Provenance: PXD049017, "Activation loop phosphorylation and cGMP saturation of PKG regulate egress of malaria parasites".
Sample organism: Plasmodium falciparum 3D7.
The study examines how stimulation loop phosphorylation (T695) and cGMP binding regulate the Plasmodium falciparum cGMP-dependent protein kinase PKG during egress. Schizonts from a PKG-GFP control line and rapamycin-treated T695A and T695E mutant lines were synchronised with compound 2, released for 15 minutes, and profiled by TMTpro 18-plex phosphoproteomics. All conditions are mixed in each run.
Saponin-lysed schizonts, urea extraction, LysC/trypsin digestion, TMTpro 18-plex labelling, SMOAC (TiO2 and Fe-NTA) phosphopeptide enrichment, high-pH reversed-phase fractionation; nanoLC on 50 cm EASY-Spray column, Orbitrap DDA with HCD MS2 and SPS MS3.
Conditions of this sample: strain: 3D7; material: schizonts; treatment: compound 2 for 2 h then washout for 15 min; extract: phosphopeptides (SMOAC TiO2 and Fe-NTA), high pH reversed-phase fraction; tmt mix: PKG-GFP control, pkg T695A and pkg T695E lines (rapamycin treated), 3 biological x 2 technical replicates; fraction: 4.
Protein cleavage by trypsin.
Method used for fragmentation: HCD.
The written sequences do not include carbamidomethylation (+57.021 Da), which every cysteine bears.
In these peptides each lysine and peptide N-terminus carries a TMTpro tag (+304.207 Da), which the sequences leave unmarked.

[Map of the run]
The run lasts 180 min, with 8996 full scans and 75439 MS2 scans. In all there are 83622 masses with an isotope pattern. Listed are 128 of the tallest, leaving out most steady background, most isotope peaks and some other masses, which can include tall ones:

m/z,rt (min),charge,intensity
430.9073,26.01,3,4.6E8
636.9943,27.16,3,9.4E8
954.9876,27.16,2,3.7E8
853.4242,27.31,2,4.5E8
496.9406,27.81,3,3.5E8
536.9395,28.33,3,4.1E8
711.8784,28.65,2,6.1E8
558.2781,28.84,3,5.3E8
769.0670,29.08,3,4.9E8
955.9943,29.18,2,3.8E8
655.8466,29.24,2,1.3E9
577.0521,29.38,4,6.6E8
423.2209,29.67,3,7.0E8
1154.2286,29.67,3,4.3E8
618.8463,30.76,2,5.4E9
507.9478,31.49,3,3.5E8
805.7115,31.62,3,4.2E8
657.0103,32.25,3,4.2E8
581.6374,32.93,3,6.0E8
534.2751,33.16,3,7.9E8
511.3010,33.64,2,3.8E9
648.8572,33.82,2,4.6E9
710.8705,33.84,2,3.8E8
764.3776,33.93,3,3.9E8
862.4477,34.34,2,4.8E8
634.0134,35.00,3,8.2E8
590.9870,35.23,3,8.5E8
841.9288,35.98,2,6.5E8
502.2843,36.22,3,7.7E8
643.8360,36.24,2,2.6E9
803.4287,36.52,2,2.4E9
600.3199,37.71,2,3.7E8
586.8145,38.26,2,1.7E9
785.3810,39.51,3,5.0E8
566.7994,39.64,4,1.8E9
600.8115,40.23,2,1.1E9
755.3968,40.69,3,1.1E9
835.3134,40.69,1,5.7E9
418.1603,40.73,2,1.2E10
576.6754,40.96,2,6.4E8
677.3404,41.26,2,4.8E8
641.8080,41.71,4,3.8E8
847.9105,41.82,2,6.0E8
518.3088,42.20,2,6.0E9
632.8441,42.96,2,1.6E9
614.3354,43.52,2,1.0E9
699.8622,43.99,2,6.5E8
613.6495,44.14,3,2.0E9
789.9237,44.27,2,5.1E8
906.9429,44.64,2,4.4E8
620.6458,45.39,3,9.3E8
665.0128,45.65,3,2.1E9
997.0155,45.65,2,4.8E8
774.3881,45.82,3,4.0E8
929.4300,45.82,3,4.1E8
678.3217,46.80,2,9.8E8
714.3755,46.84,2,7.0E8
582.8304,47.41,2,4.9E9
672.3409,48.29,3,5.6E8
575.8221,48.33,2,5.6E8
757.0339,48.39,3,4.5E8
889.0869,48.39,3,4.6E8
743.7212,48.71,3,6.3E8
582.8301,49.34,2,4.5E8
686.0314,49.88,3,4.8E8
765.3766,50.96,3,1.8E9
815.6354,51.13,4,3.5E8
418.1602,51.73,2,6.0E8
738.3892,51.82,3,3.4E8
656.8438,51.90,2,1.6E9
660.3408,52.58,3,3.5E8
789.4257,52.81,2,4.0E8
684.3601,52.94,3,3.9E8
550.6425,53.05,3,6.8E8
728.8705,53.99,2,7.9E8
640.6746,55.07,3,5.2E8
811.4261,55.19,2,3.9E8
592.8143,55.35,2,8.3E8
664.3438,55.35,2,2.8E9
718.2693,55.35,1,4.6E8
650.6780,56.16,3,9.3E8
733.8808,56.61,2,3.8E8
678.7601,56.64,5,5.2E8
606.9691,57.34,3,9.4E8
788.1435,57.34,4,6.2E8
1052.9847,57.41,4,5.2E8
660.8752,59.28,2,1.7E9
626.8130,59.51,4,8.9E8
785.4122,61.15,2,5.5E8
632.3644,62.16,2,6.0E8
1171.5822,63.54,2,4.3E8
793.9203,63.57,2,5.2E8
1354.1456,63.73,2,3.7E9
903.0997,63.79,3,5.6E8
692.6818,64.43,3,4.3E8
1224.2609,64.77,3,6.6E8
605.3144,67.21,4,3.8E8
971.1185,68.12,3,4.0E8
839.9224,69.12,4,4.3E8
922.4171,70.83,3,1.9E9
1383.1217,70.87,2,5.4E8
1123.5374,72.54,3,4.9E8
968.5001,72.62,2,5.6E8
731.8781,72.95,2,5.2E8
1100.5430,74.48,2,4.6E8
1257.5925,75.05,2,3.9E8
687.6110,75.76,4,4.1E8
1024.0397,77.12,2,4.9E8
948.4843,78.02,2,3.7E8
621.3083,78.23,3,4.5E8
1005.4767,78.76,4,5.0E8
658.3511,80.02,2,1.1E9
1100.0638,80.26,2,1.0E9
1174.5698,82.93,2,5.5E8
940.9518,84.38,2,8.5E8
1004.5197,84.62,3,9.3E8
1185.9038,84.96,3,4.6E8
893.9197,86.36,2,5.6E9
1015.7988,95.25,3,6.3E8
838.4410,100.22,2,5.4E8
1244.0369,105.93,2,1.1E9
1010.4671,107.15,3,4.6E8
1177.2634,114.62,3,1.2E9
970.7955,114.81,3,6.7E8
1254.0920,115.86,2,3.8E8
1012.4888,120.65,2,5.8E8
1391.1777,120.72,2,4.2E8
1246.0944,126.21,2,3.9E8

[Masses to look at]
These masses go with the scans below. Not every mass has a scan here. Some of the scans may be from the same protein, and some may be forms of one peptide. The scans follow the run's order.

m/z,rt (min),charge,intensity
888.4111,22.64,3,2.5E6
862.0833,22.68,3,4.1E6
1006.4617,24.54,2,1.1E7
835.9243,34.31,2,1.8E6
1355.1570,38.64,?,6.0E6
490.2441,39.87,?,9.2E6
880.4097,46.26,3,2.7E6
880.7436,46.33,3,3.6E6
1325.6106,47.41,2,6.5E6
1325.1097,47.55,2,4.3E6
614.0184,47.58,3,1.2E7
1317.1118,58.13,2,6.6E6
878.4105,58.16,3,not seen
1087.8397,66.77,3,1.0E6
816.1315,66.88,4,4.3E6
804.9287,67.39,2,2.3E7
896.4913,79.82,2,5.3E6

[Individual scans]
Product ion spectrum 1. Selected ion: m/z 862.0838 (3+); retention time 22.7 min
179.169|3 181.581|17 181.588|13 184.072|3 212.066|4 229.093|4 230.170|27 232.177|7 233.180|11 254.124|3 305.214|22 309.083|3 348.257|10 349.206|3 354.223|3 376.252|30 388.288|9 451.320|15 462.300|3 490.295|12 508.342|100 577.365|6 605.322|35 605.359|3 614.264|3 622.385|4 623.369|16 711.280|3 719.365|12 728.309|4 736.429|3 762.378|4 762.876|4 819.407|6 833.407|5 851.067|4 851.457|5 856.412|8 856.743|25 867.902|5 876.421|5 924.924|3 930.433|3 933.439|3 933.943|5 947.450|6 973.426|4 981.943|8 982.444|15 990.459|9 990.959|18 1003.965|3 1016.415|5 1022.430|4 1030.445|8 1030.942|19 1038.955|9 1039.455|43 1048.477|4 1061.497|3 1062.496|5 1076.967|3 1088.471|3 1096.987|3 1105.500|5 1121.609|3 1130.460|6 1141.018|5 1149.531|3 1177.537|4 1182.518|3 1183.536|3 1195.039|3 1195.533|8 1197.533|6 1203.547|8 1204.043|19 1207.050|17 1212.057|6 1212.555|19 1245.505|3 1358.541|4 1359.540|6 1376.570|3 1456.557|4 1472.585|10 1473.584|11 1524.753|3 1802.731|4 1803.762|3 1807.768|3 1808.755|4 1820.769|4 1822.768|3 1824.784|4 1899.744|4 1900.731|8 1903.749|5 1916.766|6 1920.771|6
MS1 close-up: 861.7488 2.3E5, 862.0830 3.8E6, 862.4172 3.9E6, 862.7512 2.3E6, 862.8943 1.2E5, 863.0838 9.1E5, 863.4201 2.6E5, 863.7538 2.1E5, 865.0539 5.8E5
Sequences that fit:
1. ANDNNNNSSNNNRN[Deamidated]NNGK, probability 0.55
2. ANDNNNNSSNNNRNNN[Deamidated]GK, probability 0.30
3. ANDNNNNSSNNN[Deamidated]RNNNGK, probability 0.05
The fragments leave the site open.
Annotation (top candidate):
mz,ion
229.093,int NN
305.214,whole tag
348.257,a1
376.252,b1
451.320,y1
462.300,a2
490.295,b2
508.342,y2
605.322,b3
605.359,y3-17
622.385,y3
719.365,b4
736.429,y4
762.378,y11(2+)
762.876,y11(2+) 13C
819.407,y12(2+)
833.407,b5
851.457,y5
856.412,p-17(3+)
867.902,y13-17(2+)
876.421,y13(2+)
930.433,b6-17
933.439,y14(2+)
933.943,y14(2+) 13C
947.450,b6
973.426,b15-17(2+)
990.459,y15(2+)
990.959,y15(2+) 13C
1030.445,b16-17(2+)
1030.942,b16-17(2+) 13C
1038.955,b16(2+)
1061.497,b7
1121.609,y7

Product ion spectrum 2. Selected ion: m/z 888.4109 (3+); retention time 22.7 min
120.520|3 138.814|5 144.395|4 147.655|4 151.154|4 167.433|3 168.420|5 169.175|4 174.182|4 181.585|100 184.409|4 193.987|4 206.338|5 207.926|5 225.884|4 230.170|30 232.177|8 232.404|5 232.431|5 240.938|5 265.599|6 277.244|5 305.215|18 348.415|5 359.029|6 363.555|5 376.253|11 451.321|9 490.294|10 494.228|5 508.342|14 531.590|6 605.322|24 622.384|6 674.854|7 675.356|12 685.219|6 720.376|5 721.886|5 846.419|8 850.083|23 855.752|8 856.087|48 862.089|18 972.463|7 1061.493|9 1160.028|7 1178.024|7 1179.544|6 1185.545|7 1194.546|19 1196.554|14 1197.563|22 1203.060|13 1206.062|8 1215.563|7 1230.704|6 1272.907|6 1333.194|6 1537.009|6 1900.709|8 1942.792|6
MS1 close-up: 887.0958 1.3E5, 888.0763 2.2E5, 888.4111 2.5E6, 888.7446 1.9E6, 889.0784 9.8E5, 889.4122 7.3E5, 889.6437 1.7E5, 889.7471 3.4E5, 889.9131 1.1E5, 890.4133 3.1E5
Sequences that fit:
1. ANDNNNNSS[Phospho]NNNRNNNGK, probability 0.50
2. ANDNNNNS[Phospho]SNNNRNNNGK, probability 0.40
The fragments leave the site open.
Annotation (top candidate):
mz,ion
305.215,whole tag
376.253,b1
451.321,y1
490.294,b2
508.342,y2
605.322,b3
622.384,y3
674.854,y9(2+)
855.752,p-98(3+)
1061.493,b7

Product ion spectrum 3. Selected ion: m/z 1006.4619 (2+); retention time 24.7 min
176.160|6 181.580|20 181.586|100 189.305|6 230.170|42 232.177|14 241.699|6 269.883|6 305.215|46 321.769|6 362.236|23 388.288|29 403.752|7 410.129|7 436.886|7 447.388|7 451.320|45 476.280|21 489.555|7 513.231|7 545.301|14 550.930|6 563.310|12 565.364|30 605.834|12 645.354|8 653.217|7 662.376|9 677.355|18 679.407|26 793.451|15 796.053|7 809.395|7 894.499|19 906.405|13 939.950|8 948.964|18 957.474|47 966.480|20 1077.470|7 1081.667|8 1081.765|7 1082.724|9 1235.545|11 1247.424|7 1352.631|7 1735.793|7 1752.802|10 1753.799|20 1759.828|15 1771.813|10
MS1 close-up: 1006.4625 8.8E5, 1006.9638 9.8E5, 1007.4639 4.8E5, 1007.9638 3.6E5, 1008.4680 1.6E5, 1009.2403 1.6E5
Sequences that fit:
1. GNSNCS[Phospho]NTNNNK, probability 0.98
Annotation:
mz,ion
305.215,whole tag
362.236,b1
451.320,y1
476.280,b2
545.301,b3-18
563.310,b3
565.364,y2
662.376,y3-17
677.355,b4
679.407,y3
793.451,y4
894.499,y5
906.405,b6-98
957.474,p-98(2+)
1235.545,b9-98

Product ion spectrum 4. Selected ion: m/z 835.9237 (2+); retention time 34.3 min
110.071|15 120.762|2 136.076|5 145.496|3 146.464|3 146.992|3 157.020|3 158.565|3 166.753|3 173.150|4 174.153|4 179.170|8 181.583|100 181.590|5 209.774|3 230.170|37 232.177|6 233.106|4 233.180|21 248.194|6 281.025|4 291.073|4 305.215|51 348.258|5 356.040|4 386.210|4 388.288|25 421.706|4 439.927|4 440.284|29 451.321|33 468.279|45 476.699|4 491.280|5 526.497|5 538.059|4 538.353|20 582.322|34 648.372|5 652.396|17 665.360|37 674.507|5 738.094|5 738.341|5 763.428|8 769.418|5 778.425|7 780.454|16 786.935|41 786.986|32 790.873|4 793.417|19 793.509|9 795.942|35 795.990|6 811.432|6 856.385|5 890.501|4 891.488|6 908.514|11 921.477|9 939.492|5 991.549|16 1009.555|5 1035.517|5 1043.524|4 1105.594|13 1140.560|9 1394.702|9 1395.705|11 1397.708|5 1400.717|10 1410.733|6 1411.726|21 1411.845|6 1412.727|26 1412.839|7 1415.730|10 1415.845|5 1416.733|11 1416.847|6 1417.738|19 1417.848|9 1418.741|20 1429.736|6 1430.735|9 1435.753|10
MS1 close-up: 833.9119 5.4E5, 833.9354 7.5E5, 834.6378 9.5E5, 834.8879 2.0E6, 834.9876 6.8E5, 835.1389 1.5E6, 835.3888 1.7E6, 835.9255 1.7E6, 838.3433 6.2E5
Sequences that fit:
1. YNT[Phospho]QQNSK, probability 0.99
Annotation:
mz,ion
136.076,imm. Y
305.215,whole tag
440.284,a1
451.321,y1
468.279,b1
538.353,y2
582.322,b2
652.396,y3
665.360,b3-98
763.428,y4-17
780.454,y4
786.935,p-98(2+)
793.417,b4-98
890.501,y5-18
891.488,y5-17
908.514,y5
921.477,b5-98
991.549,y6-98
1035.517,b6-98
1105.594,y7-98

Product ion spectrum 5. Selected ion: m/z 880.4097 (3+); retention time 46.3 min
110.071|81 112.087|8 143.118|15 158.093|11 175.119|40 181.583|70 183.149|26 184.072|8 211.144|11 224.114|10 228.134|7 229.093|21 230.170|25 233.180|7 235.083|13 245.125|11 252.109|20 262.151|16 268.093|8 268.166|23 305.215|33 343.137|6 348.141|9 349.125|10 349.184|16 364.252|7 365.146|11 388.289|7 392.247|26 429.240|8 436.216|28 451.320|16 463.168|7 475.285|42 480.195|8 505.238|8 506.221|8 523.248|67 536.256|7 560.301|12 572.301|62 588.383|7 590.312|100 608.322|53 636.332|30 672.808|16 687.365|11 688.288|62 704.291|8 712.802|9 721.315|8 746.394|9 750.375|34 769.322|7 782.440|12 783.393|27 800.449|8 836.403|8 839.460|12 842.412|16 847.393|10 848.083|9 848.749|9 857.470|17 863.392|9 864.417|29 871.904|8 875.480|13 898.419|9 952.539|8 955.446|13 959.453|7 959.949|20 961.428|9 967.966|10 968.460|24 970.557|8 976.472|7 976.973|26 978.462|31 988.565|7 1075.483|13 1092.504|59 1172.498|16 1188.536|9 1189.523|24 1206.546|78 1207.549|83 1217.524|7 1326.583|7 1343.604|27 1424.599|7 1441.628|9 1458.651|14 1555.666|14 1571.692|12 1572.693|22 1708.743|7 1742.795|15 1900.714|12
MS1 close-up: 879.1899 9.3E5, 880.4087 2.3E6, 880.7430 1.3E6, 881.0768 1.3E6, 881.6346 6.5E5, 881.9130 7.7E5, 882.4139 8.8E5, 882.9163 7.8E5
Sequences that fit:
1. ST[Phospho]DPIGINNHNNNNNLSSSSR, probability 0.98
Annotation:
mz,ion
110.071,imm. H
112.087,imm. R-17
158.093,y1-17
175.119,y1
183.149,int PI-28
211.144,int PI
224.114,int NH-28
228.134,int IN
229.093,int NN
245.125,y2-17
252.109,int NH
262.151,y2
268.166,int PIG
305.215,whole tag
343.137,int NNN
349.184,y3
364.252,a1
392.247,b1
436.216,y4
475.285,b2-98
480.195,int NNHN
505.238,y5-18
506.221,y5-17
523.248,y5
590.312,b3-98
636.332,y6
687.365,b4-98
688.288,b3
750.375,y7
800.449,b5-98
847.393,y8-17
857.470,b6-98
864.417,y8
898.419,b5
955.446,b6
961.428,y9-17
967.966,y18-17(2+)
970.557,b7-98
976.472,y18(2+)
978.462,y9
1075.483,y10-17
1092.504,y10
1188.536,y11-18
1206.546,y11
1207.549,y11 13C
1326.583,y12-17
1343.604,y12
1571.692,y14

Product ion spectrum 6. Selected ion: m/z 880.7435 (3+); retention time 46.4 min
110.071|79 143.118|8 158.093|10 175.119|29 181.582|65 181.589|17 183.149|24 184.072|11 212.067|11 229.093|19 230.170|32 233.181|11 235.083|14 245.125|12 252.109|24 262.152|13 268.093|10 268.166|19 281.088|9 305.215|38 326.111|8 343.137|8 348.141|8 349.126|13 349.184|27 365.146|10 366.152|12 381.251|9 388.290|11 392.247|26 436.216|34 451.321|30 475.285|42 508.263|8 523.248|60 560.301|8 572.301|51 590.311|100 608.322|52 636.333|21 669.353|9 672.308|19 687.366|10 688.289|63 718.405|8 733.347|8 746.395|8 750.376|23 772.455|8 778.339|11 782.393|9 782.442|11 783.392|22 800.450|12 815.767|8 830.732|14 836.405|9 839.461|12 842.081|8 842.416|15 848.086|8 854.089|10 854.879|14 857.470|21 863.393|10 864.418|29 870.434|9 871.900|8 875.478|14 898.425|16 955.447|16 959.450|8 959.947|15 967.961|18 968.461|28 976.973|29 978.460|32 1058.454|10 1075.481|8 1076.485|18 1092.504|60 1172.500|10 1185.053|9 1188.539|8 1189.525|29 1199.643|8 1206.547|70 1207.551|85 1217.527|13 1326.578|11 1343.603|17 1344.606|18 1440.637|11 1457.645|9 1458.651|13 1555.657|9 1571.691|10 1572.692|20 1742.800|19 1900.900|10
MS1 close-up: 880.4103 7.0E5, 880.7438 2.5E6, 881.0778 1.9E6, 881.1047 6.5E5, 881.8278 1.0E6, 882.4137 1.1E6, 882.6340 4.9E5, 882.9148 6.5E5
Sequences that fit:
1. ST[Phospho]DPIGIN[Deamidated]NHNNNNNLSSSSR, probability 0.40
2. ST[Phospho]DPIGINNHNNNNNLSSSSR with an M+1 precursor, probability 0.30
3. ST[Phospho]DPIGINN[Deamidated]HNNNNNLSSSSR, probability 0.20
A deamidated peptide is hard to tell from a heavier isotope of the unmodified one.
Annotation (top candidate):
mz,ion
110.071,imm. H
158.093,y1-17
175.119,y1
229.093,int NN
245.125,y2-17
252.109,int NH
262.152,y2
268.166,int PIG
305.215,whole tag
343.137,int NNN
349.184,y3
366.152,int NHN
381.251,int PIGI
392.247,b1
436.216,y4
475.285,b2-98
523.248,y5
590.311,b3-98
636.333,y6
672.308,y12(2+)
687.366,b4-98
688.289,b3
733.347,y7-17
750.376,y7
800.450,b5-98
848.086,p-98(3+)
857.470,b6-98
864.418,y8
870.434,a5
871.900,y16(2+)
898.425,b5
955.447,b6
967.961,y18-18(2+)
968.461,y18-18(2+) 13C
976.973,y18(2+)
978.460,y9
1075.481,y10-17
1092.504,y10
1188.539,y11-18
1189.525,y11-17
1206.547,y11
1207.551,y11 13C
1326.578,y12-17
1343.603,y12
1344.606,y12 13C
1457.645,y13
1458.651,y13 13C
1555.657,y14-17

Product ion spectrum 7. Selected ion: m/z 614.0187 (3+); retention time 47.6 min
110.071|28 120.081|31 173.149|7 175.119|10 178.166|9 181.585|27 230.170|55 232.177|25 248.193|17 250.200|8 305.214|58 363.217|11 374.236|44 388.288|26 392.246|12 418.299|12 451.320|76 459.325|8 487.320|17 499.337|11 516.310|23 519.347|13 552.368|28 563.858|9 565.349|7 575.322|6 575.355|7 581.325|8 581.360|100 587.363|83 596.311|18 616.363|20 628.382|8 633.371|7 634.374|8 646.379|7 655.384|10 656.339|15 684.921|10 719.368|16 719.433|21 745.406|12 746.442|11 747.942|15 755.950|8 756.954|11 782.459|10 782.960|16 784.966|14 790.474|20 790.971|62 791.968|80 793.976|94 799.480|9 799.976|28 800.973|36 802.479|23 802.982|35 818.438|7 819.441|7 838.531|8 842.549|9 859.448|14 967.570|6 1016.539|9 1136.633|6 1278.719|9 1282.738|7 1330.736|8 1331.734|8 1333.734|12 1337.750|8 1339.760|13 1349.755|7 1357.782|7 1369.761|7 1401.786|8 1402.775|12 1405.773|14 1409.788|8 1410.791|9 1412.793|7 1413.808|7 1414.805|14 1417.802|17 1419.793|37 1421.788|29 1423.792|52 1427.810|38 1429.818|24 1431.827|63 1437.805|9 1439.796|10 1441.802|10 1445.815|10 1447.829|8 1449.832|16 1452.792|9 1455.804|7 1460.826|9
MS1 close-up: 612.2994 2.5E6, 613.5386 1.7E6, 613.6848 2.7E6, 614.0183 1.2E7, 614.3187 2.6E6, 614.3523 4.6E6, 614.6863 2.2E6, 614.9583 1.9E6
Sequences that fit:
1. S[Phospho]IEENKK, probability 0.55
2. S[Phospho]LEENKK, probability 0.30
These differ only by I and L, which have the same mass.
Annotation (top candidate):
mz,ion
305.214,whole tag
451.320,y1
487.320,b2-98
499.337,y3(2+)
563.858,y4(2+)
581.360,p-98(3+)
616.363,b3-98
628.382,y5(2+)
646.379,b6-98(2+)
684.921,y6(2+)
745.406,b4-98
859.448,b5-98

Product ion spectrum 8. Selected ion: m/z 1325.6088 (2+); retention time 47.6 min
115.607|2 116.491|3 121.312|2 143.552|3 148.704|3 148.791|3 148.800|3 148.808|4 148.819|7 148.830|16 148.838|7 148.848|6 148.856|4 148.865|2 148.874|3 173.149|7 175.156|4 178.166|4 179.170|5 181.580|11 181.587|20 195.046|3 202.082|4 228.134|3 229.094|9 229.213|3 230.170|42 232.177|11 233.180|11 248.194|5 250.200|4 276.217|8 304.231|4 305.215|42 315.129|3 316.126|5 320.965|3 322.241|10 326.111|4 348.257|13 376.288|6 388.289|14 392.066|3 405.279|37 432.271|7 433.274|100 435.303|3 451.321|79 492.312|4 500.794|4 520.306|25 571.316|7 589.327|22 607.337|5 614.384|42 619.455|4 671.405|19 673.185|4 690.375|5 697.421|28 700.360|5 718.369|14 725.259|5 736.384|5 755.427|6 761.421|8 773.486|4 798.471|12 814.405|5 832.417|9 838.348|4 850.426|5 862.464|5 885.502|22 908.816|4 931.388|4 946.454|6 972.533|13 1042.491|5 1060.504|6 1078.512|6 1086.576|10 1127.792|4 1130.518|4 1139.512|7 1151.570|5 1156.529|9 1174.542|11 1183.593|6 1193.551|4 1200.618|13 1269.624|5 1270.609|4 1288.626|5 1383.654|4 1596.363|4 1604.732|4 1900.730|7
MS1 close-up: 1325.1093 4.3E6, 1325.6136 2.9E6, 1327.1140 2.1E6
Sequences that fit:
1. QSSENNNNINNSS[Phospho]TM[Oxidation]YK with an M+1 precursor, probability 0.60
2. QSSENNNNINNS[Phospho]STM[Oxidation]YK with an M+1 precursor, probability 0.35
The fragments leave the site open.
Annotation (top candidate):
mz,ion
305.215,whole tag
316.126,int NNS
405.279,a1
433.274,b1
451.321,y1
492.312,a2
520.306,b2
589.327,b3-18
607.337,b3
614.384,y2
697.421,y3-64
718.369,b4-18
736.384,b4
761.421,y3
798.471,y4-64
832.417,b5-18
850.426,b5
862.464,y4
946.454,b6-18
1060.504,b7-18
1078.512,b7
1174.542,b8-18

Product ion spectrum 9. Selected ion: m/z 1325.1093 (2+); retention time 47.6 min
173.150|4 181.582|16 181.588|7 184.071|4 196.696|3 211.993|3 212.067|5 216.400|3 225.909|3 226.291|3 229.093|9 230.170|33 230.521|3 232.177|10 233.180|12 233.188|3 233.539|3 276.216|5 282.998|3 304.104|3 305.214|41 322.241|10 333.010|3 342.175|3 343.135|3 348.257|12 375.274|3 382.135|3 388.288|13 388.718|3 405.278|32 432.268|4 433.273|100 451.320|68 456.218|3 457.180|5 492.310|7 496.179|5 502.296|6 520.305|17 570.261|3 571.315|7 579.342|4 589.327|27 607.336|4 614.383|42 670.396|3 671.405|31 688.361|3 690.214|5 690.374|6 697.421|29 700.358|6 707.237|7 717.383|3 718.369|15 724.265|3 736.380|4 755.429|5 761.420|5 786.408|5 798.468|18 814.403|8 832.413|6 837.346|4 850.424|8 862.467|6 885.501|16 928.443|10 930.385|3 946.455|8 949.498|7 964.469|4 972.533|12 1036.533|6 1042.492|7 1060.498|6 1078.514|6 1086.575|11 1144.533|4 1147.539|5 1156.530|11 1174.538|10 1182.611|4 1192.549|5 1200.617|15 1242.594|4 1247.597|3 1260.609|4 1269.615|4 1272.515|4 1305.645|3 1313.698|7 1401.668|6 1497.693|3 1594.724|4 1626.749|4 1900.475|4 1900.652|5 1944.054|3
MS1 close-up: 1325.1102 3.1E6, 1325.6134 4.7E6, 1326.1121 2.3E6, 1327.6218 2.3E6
Sequences that fit:
1. QSSENNNNINNS[Phospho]STM[Oxidation]YK, probability 0.75
2. QSS[Phospho]ENNNNINNSSTM[Oxidation]YK, probability 0.20
The fragments leave the site open.
Annotation (top candidate):
mz,ion
229.093,int NN
305.214,whole tag
342.175,int NNI
343.135,int NNN
405.278,a1
433.273,b1
451.320,y1
456.218,int NNNI
457.180,int NNNN
492.310,a2
502.296,b2-18
520.305,b2
579.342,a3
589.327,b3-18
607.336,b3
614.383,y2
697.421,y3-64
718.369,b4-18
736.380,b4
761.420,y3
798.468,y4-64
832.413,b5-18
850.424,b5
862.467,y4
885.501,y5-64
946.455,b6-18
949.498,y5
964.469,b6
1060.498,b7-18
1078.514,b7
1174.538,b8-18
1192.549,b8
1305.645,b9
1401.668,b10-18

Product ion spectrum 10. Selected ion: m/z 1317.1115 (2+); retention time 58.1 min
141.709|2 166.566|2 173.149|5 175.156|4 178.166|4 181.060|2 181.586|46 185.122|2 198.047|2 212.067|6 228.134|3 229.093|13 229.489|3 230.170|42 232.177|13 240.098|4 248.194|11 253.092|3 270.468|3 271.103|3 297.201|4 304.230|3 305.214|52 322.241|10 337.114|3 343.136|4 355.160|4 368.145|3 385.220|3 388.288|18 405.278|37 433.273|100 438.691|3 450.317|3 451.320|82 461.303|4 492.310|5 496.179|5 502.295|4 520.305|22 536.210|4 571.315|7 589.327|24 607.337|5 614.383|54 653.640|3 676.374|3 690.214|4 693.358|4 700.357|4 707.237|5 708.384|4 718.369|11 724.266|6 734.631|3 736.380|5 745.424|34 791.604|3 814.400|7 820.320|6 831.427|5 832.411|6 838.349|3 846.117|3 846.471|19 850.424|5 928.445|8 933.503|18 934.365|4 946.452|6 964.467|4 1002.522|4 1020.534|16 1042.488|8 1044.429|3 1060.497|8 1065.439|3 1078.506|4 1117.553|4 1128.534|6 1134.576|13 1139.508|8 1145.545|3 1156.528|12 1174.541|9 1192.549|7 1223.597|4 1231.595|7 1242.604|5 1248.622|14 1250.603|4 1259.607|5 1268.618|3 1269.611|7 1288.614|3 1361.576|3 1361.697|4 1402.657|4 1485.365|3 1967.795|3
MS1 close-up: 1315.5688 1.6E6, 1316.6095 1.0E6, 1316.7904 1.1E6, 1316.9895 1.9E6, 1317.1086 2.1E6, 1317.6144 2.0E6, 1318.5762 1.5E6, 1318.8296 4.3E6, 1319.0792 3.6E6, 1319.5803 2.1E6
Sequences that fit:
1. QSS[Phospho]ENNNNINNSSTMYK, probability 0.98
Annotation:
mz,ion
228.134,int NI
229.093,int NN
305.214,whole tag
343.136,int NNN
405.278,a1
433.273,b1
451.320,y1
492.310,a2
502.295,b2-18
520.305,b2
589.327,b3-98
614.383,y2
718.369,b4-98
745.424,y3
832.411,b5-98
846.471,y4
933.503,y5
946.452,b6-98
1002.522,y6-18
1020.534,y6
1044.429,b6
1060.497,b7-98
1117.553,y7-17
1134.576,y7
1174.541,b8-98
1231.595,y8-17
1248.622,y8
1361.697,y9

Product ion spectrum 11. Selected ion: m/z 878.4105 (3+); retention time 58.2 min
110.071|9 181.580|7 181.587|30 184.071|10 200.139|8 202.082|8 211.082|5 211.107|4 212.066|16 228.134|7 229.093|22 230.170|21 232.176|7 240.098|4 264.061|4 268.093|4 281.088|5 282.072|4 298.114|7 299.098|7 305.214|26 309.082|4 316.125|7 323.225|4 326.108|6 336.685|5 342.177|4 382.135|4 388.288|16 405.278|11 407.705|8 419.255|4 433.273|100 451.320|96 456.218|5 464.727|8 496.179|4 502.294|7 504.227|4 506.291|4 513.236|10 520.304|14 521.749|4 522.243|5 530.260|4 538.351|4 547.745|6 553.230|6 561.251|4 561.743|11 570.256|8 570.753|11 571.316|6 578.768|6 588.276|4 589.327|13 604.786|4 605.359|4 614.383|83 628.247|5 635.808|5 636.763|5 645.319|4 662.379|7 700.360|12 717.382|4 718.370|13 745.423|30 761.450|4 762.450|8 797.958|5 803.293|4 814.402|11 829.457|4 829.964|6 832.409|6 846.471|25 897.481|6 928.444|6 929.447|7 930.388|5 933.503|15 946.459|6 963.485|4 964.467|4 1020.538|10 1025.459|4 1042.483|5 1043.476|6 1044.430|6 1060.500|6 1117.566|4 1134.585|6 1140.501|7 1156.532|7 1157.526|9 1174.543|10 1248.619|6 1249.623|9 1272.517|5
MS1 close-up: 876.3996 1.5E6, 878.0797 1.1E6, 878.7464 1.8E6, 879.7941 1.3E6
Same neutral mass as scan 10, in a different charge state and at about the same time. Shared peaks include that scan's y1, y2, y3, y4, y5, y6, y7 and y8.
Sequences that fit:
1. QSS[Phospho]ENNNNINNSSTMYK, probability 0.98
Annotation:
mz,ion
184.071,int NS-18
200.139,int NI-28
202.082,int NS
228.134,int NI
229.093,int NN
298.114,int NNS-18
305.214,whole tag
316.125,int NNS
342.177,int NNI
405.278,a1
433.273,b1
451.320,y1
456.218,int NNNI
502.294,b2-18
520.304,b2
589.327,b3-98
614.383,y2
718.370,b4-98
745.423,y3
832.409,b5-98
846.471,y4
930.388,b5
933.503,y5
946.459,b6-98
1020.538,y6
1044.430,b6
1060.500,b7-98
1134.585,y7
1174.543,b8-98
1248.619,y8
1249.623,y8 13C
1272.517,b8

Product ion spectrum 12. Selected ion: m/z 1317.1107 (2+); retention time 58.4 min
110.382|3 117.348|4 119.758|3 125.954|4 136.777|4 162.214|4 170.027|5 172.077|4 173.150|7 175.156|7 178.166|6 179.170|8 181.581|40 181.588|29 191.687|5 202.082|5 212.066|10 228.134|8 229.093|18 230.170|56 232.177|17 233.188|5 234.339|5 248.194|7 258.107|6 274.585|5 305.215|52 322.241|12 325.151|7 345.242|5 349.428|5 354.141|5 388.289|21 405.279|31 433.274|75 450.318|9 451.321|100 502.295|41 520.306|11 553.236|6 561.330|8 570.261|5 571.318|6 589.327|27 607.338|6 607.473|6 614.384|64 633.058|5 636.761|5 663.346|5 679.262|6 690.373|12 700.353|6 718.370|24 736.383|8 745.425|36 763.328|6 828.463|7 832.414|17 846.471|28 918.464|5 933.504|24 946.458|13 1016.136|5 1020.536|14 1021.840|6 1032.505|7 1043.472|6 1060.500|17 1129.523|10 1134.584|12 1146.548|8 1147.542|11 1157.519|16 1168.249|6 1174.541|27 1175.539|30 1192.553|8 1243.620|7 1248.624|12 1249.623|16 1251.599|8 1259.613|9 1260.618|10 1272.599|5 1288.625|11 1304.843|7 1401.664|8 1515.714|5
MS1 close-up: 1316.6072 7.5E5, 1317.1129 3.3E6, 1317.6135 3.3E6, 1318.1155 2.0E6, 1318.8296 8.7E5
Same precursor as scan 10 and at about the same time. The peaks in common include that scan's y1, y2, y3, y4, y5, y6, y7 and y8.
Sequences that fit:
1. QSS[Phospho]ENNNNINNSSTMYK, probability 0.90
2. QS[Phospho]SENNNNINNSSTMYK, probability 0.10
The fragments leave the site open.
Annotation (top candidate):
mz,ion
202.082,int NS
228.134,int NI
229.093,int NN
305.215,whole tag
405.279,a1
433.274,b1
451.321,y1
502.295,b2-18
520.306,b2
589.327,b3-98
614.384,y2
718.370,b4-98
745.425,y3
828.463,y4-18
832.414,b5-98
846.471,y4
933.504,y5
946.458,b6-98
1020.536,y6
1060.500,b7-98
1134.584,y7
1174.541,b8-98
1175.539,b8-98 13C
1248.624,y8
1249.623,y8 13C
1401.664,b10-98
1515.714,b11-98

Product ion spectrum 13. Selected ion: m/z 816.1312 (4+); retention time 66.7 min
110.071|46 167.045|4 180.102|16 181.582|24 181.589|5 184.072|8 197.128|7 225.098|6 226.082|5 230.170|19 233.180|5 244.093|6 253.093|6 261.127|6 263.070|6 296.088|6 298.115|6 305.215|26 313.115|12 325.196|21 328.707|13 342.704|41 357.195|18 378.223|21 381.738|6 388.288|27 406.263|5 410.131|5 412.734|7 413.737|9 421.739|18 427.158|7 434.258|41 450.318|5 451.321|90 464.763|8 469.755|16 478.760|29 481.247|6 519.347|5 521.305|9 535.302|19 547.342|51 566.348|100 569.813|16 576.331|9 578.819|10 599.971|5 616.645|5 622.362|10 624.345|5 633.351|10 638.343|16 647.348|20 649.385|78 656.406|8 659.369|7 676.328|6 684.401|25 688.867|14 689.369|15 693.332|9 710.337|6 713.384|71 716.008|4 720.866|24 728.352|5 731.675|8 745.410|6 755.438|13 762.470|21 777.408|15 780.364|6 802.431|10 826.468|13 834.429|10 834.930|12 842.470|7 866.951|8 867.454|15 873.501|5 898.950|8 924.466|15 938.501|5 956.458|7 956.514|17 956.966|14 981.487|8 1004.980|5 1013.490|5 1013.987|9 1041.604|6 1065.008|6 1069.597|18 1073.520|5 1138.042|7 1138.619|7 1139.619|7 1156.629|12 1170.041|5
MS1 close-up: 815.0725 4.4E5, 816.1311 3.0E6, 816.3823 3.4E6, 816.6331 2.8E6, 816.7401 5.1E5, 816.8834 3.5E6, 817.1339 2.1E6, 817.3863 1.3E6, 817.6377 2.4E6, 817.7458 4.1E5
Sequences that fit:
1. ELHASNISHM[Oxidation]LNEDNS[Phospho]NEIM[Oxidation]DK, probability 0.99
Annotation:
mz,ion
110.071,imm. H
225.098,int SH
226.082,int NE-18
244.093,int NE
261.127,int M[Oxidation]L
263.070,int M[Oxidation]D
305.215,whole tag
325.196,y3-64(2+)
342.704,b3(2+)
357.195,y3(2+)
378.223,b4(2+)
381.738,y4-64(2+)
406.263,a1
412.734,b5-18(2+)
413.737,y4(2+)
421.739,b5(2+)
434.258,b1
451.321,y1
469.755,b6-18(2+)
478.760,b6(2+)
519.347,a2
535.302,b7(2+)
547.342,b2
566.348,y2
569.813,b8-18(2+)
578.819,b8(2+)
638.343,b9-18(2+)
647.348,b9(2+)
649.385,y3-64
656.406,a3
684.401,b3
713.384,y3
720.866,b10(2+)
755.438,b4
762.470,y4-64
777.408,b11(2+)
826.468,y4
834.429,b12(2+)
834.930,b12(2+) 13C
842.470,b5
898.950,b13(2+)
938.501,b6-18
956.458,b14(2+)
956.514,b6
956.966,b14(2+) 13C
1004.980,b15-17(2+)
1013.490,b15(2+)
1013.987,b15(2+) 13C
1041.604,a7
1069.597,b7
1138.619,b8-18
1139.619,b8-18 13C
1156.629,b8

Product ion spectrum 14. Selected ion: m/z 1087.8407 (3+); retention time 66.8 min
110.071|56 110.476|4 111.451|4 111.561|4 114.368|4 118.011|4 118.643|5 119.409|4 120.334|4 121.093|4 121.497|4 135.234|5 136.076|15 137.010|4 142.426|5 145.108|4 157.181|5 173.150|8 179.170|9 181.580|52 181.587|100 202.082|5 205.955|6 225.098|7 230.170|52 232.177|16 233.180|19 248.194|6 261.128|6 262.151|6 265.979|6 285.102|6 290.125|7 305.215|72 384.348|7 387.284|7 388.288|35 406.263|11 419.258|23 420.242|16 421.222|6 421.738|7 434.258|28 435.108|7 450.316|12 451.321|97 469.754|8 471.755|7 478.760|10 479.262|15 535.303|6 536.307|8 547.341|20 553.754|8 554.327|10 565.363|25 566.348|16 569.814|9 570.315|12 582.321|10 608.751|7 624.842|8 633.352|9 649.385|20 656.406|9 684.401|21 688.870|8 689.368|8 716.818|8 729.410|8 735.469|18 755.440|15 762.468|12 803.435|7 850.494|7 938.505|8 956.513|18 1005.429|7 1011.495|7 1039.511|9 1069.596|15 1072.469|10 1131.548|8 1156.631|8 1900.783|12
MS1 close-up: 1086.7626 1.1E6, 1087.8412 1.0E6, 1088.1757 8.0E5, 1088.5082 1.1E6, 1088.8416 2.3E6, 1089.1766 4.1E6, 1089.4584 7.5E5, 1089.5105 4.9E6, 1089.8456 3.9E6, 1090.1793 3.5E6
Same neutral mass as scan 13, in a different charge state and at about the same time. The peaks in common include that scan's b5(2+), b6, b6(2+), b7, b7(2+), b8, y1 and y2.
Sequences that fit:
1. ELHASNISHM[Oxidation]LNEDNS[Phospho]NEIM[Oxidation]DK, probability 0.65
2. ELHASNIS[Phospho]HM[Oxidation]LNEDNSNEIM[Oxidation]DK, probability 0.25
The fragments leave the site open.
Annotation (top candidate):
mz,ion
110.071,imm. H
305.215,whole tag
406.263,a1
421.738,b5(2+)
434.258,b1
451.321,y1
469.754,b6-18(2+)
478.760,b6(2+)
535.303,b7(2+)
547.341,b2
566.348,y2
569.814,b8-18(2+)
570.315,b8-18(2+) 13C
649.385,y3-64
656.406,a3
684.401,b3
755.440,b4
762.468,y4-64
938.505,b6-18
956.513,b6
1069.596,b7
1156.631,b8

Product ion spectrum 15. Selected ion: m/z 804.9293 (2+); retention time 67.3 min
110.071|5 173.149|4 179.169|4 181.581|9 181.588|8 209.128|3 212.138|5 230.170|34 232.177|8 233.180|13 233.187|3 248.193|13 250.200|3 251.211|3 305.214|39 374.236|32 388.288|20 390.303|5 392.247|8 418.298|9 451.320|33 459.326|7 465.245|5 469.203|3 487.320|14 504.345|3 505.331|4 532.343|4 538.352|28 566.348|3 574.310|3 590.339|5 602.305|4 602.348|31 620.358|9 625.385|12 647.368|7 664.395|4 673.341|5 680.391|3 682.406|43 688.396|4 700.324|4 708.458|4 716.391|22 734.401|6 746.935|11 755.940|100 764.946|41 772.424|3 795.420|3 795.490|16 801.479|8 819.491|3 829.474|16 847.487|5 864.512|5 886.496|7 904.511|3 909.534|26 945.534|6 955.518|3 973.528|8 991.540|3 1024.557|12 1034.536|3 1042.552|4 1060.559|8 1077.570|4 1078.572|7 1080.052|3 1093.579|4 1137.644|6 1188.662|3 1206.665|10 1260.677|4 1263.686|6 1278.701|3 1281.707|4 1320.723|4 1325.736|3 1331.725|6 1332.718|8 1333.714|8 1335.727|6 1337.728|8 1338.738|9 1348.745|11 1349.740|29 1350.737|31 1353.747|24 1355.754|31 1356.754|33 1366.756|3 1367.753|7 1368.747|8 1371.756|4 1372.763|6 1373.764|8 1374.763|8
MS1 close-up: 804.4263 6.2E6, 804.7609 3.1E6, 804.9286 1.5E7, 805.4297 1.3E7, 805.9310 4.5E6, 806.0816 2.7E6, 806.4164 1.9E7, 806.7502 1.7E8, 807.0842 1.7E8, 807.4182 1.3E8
Sequences that fit:
1. S[Phospho]IDNLGSSK, probability 0.99
Annotation:
mz,ion
305.214,whole tag
451.320,y1
487.320,b2-98
538.352,y2
602.348,b3-98
625.385,y3
664.395,y4-18
682.406,y4
700.324,b3
716.391,b4-98
755.940,p-98(2+)
795.490,y5
829.474,b5-98
886.496,b6-98
909.534,y6
973.528,b7-98
1024.557,y7
1060.559,b8-98
1137.644,y8

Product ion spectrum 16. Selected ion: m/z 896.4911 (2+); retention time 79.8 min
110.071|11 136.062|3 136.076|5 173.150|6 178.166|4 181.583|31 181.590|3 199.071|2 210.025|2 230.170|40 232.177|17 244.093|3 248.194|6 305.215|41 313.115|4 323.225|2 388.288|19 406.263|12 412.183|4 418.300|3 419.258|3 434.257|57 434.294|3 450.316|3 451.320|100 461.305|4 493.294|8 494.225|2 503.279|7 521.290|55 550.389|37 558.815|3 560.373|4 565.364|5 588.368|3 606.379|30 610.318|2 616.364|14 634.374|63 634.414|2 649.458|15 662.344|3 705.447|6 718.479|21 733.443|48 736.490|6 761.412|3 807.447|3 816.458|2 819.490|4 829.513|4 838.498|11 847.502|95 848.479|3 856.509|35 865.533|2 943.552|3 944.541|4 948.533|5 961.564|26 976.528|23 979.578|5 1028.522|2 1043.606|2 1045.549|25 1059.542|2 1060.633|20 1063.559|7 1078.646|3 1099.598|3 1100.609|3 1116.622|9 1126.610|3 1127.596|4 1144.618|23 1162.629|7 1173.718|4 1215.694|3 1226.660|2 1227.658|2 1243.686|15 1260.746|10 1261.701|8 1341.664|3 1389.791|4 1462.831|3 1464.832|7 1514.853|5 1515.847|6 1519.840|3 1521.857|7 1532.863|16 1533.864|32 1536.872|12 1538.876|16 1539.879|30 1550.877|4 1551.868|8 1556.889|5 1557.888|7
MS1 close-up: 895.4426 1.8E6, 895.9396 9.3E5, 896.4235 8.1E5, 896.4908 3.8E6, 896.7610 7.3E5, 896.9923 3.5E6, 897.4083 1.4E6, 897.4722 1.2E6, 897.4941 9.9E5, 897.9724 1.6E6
Sequences that fit:
1. ESIVNES[Phospho]VVK, probability 0.99
Annotation:
mz,ion
244.093,int NE
305.215,whole tag
406.263,a1
434.257,b1
434.294,y1-17
451.320,y1
493.294,a2
503.279,b2-18
521.290,b2
550.389,y2
606.379,a3
616.364,b3-18
634.374,b3
649.458,y3
705.447,a4
718.479,y4-98
733.443,b4
816.458,y4
847.502,p-98(2+)
948.533,a6
961.564,y6-98
976.528,b6
1045.549,b7-98
1059.542,y6
1060.633,y7-98
1144.618,b8-98
1173.718,y8-98
1243.686,b9-98
1260.746,y9-98
1341.664,b9

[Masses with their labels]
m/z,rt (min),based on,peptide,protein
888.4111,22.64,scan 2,ANDNNNNSS[Phospho]NNNRNNNGK (site uncertain),CCR4-associated factor 1 (C0H4T9)
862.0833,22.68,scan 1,ANDNNNNSSNNNRN[Deamidated]NNGK (site uncertain),CCR4-associated factor 1 (C0H4T9)
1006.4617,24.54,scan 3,GNSNCS[Phospho]NTNNNK,Uncharacterized protein (Q8IBU8)
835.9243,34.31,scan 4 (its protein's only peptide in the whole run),YNT[Phospho]QQNSK,EMP1-trafficking protein (Q8IBF1) (rests on one peptide)
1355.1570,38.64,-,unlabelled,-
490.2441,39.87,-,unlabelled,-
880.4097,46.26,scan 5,ST[Phospho]DPIGINNHNNNNNLSSSSR,CCR4-associated factor 1 (C0H4T9)
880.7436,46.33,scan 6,ST[Phospho]DPIGIN[Deamidated]NHNNNNNLSSSSR (uncertain),CCR4-associated factor 1 (C0H4T9)
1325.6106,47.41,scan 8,QSSENNNNINNSS[Phospho]TM[Oxidation]YK with an M+1 precursor (site uncertain),CCR4-associated factor 1 (C0H4T9)
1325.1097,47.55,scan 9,QSSENNNNINNS[Phospho]STM[Oxidation]YK (site uncertain),CCR4-associated factor 1 (C0H4T9)
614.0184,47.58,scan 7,S[Phospho]IEENKK (I or L uncertain),Uncharacterized protein (Q8IBU8)
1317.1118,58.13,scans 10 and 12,QSS[Phospho]ENNNNINNSSTMYK,CCR4-associated factor 1 (C0H4T9)
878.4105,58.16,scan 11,QSS[Phospho]ENNNNINNSSTMYK,CCR4-associated factor 1 (C0H4T9)
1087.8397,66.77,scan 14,ELHASNISHM[Oxidation]LNEDNS[Phospho]NEIM[Oxidation]DK (site uncertain),CCR4-associated factor 1 (C0H4T9)
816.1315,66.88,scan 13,ELHASNISHM[Oxidation]LNEDNS[Phospho]NEIM[Oxidation]DK,CCR4-associated factor 1 (C0H4T9)
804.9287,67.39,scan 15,S[Phospho]IDNLGSSK,CCR4-associated factor 1 (C0H4T9)
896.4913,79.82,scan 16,ESIVNES[Phospho]VVK,Uncharacterized protein (Q8IBU8)

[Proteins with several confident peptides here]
- Scans 1, 2, 5, 6, 8, 9, 10, 11, 12, 13, 14 and 15: 5 peptides of CCR4-associated factor 1 (PF3D7_0811300, C0H4T9). These scans cover residues 490-510, 834-842, 1150-1167, 1424-1445 and 1703-1719 of its 1774 residues.
- Scans 3, 7 and 16: 3 peptides of Uncharacterized protein (PF3D7_0715200, Q8IBU8). These scans cover residues 401-407, 1521-1532 and 1901-1910 of its 2206 residues.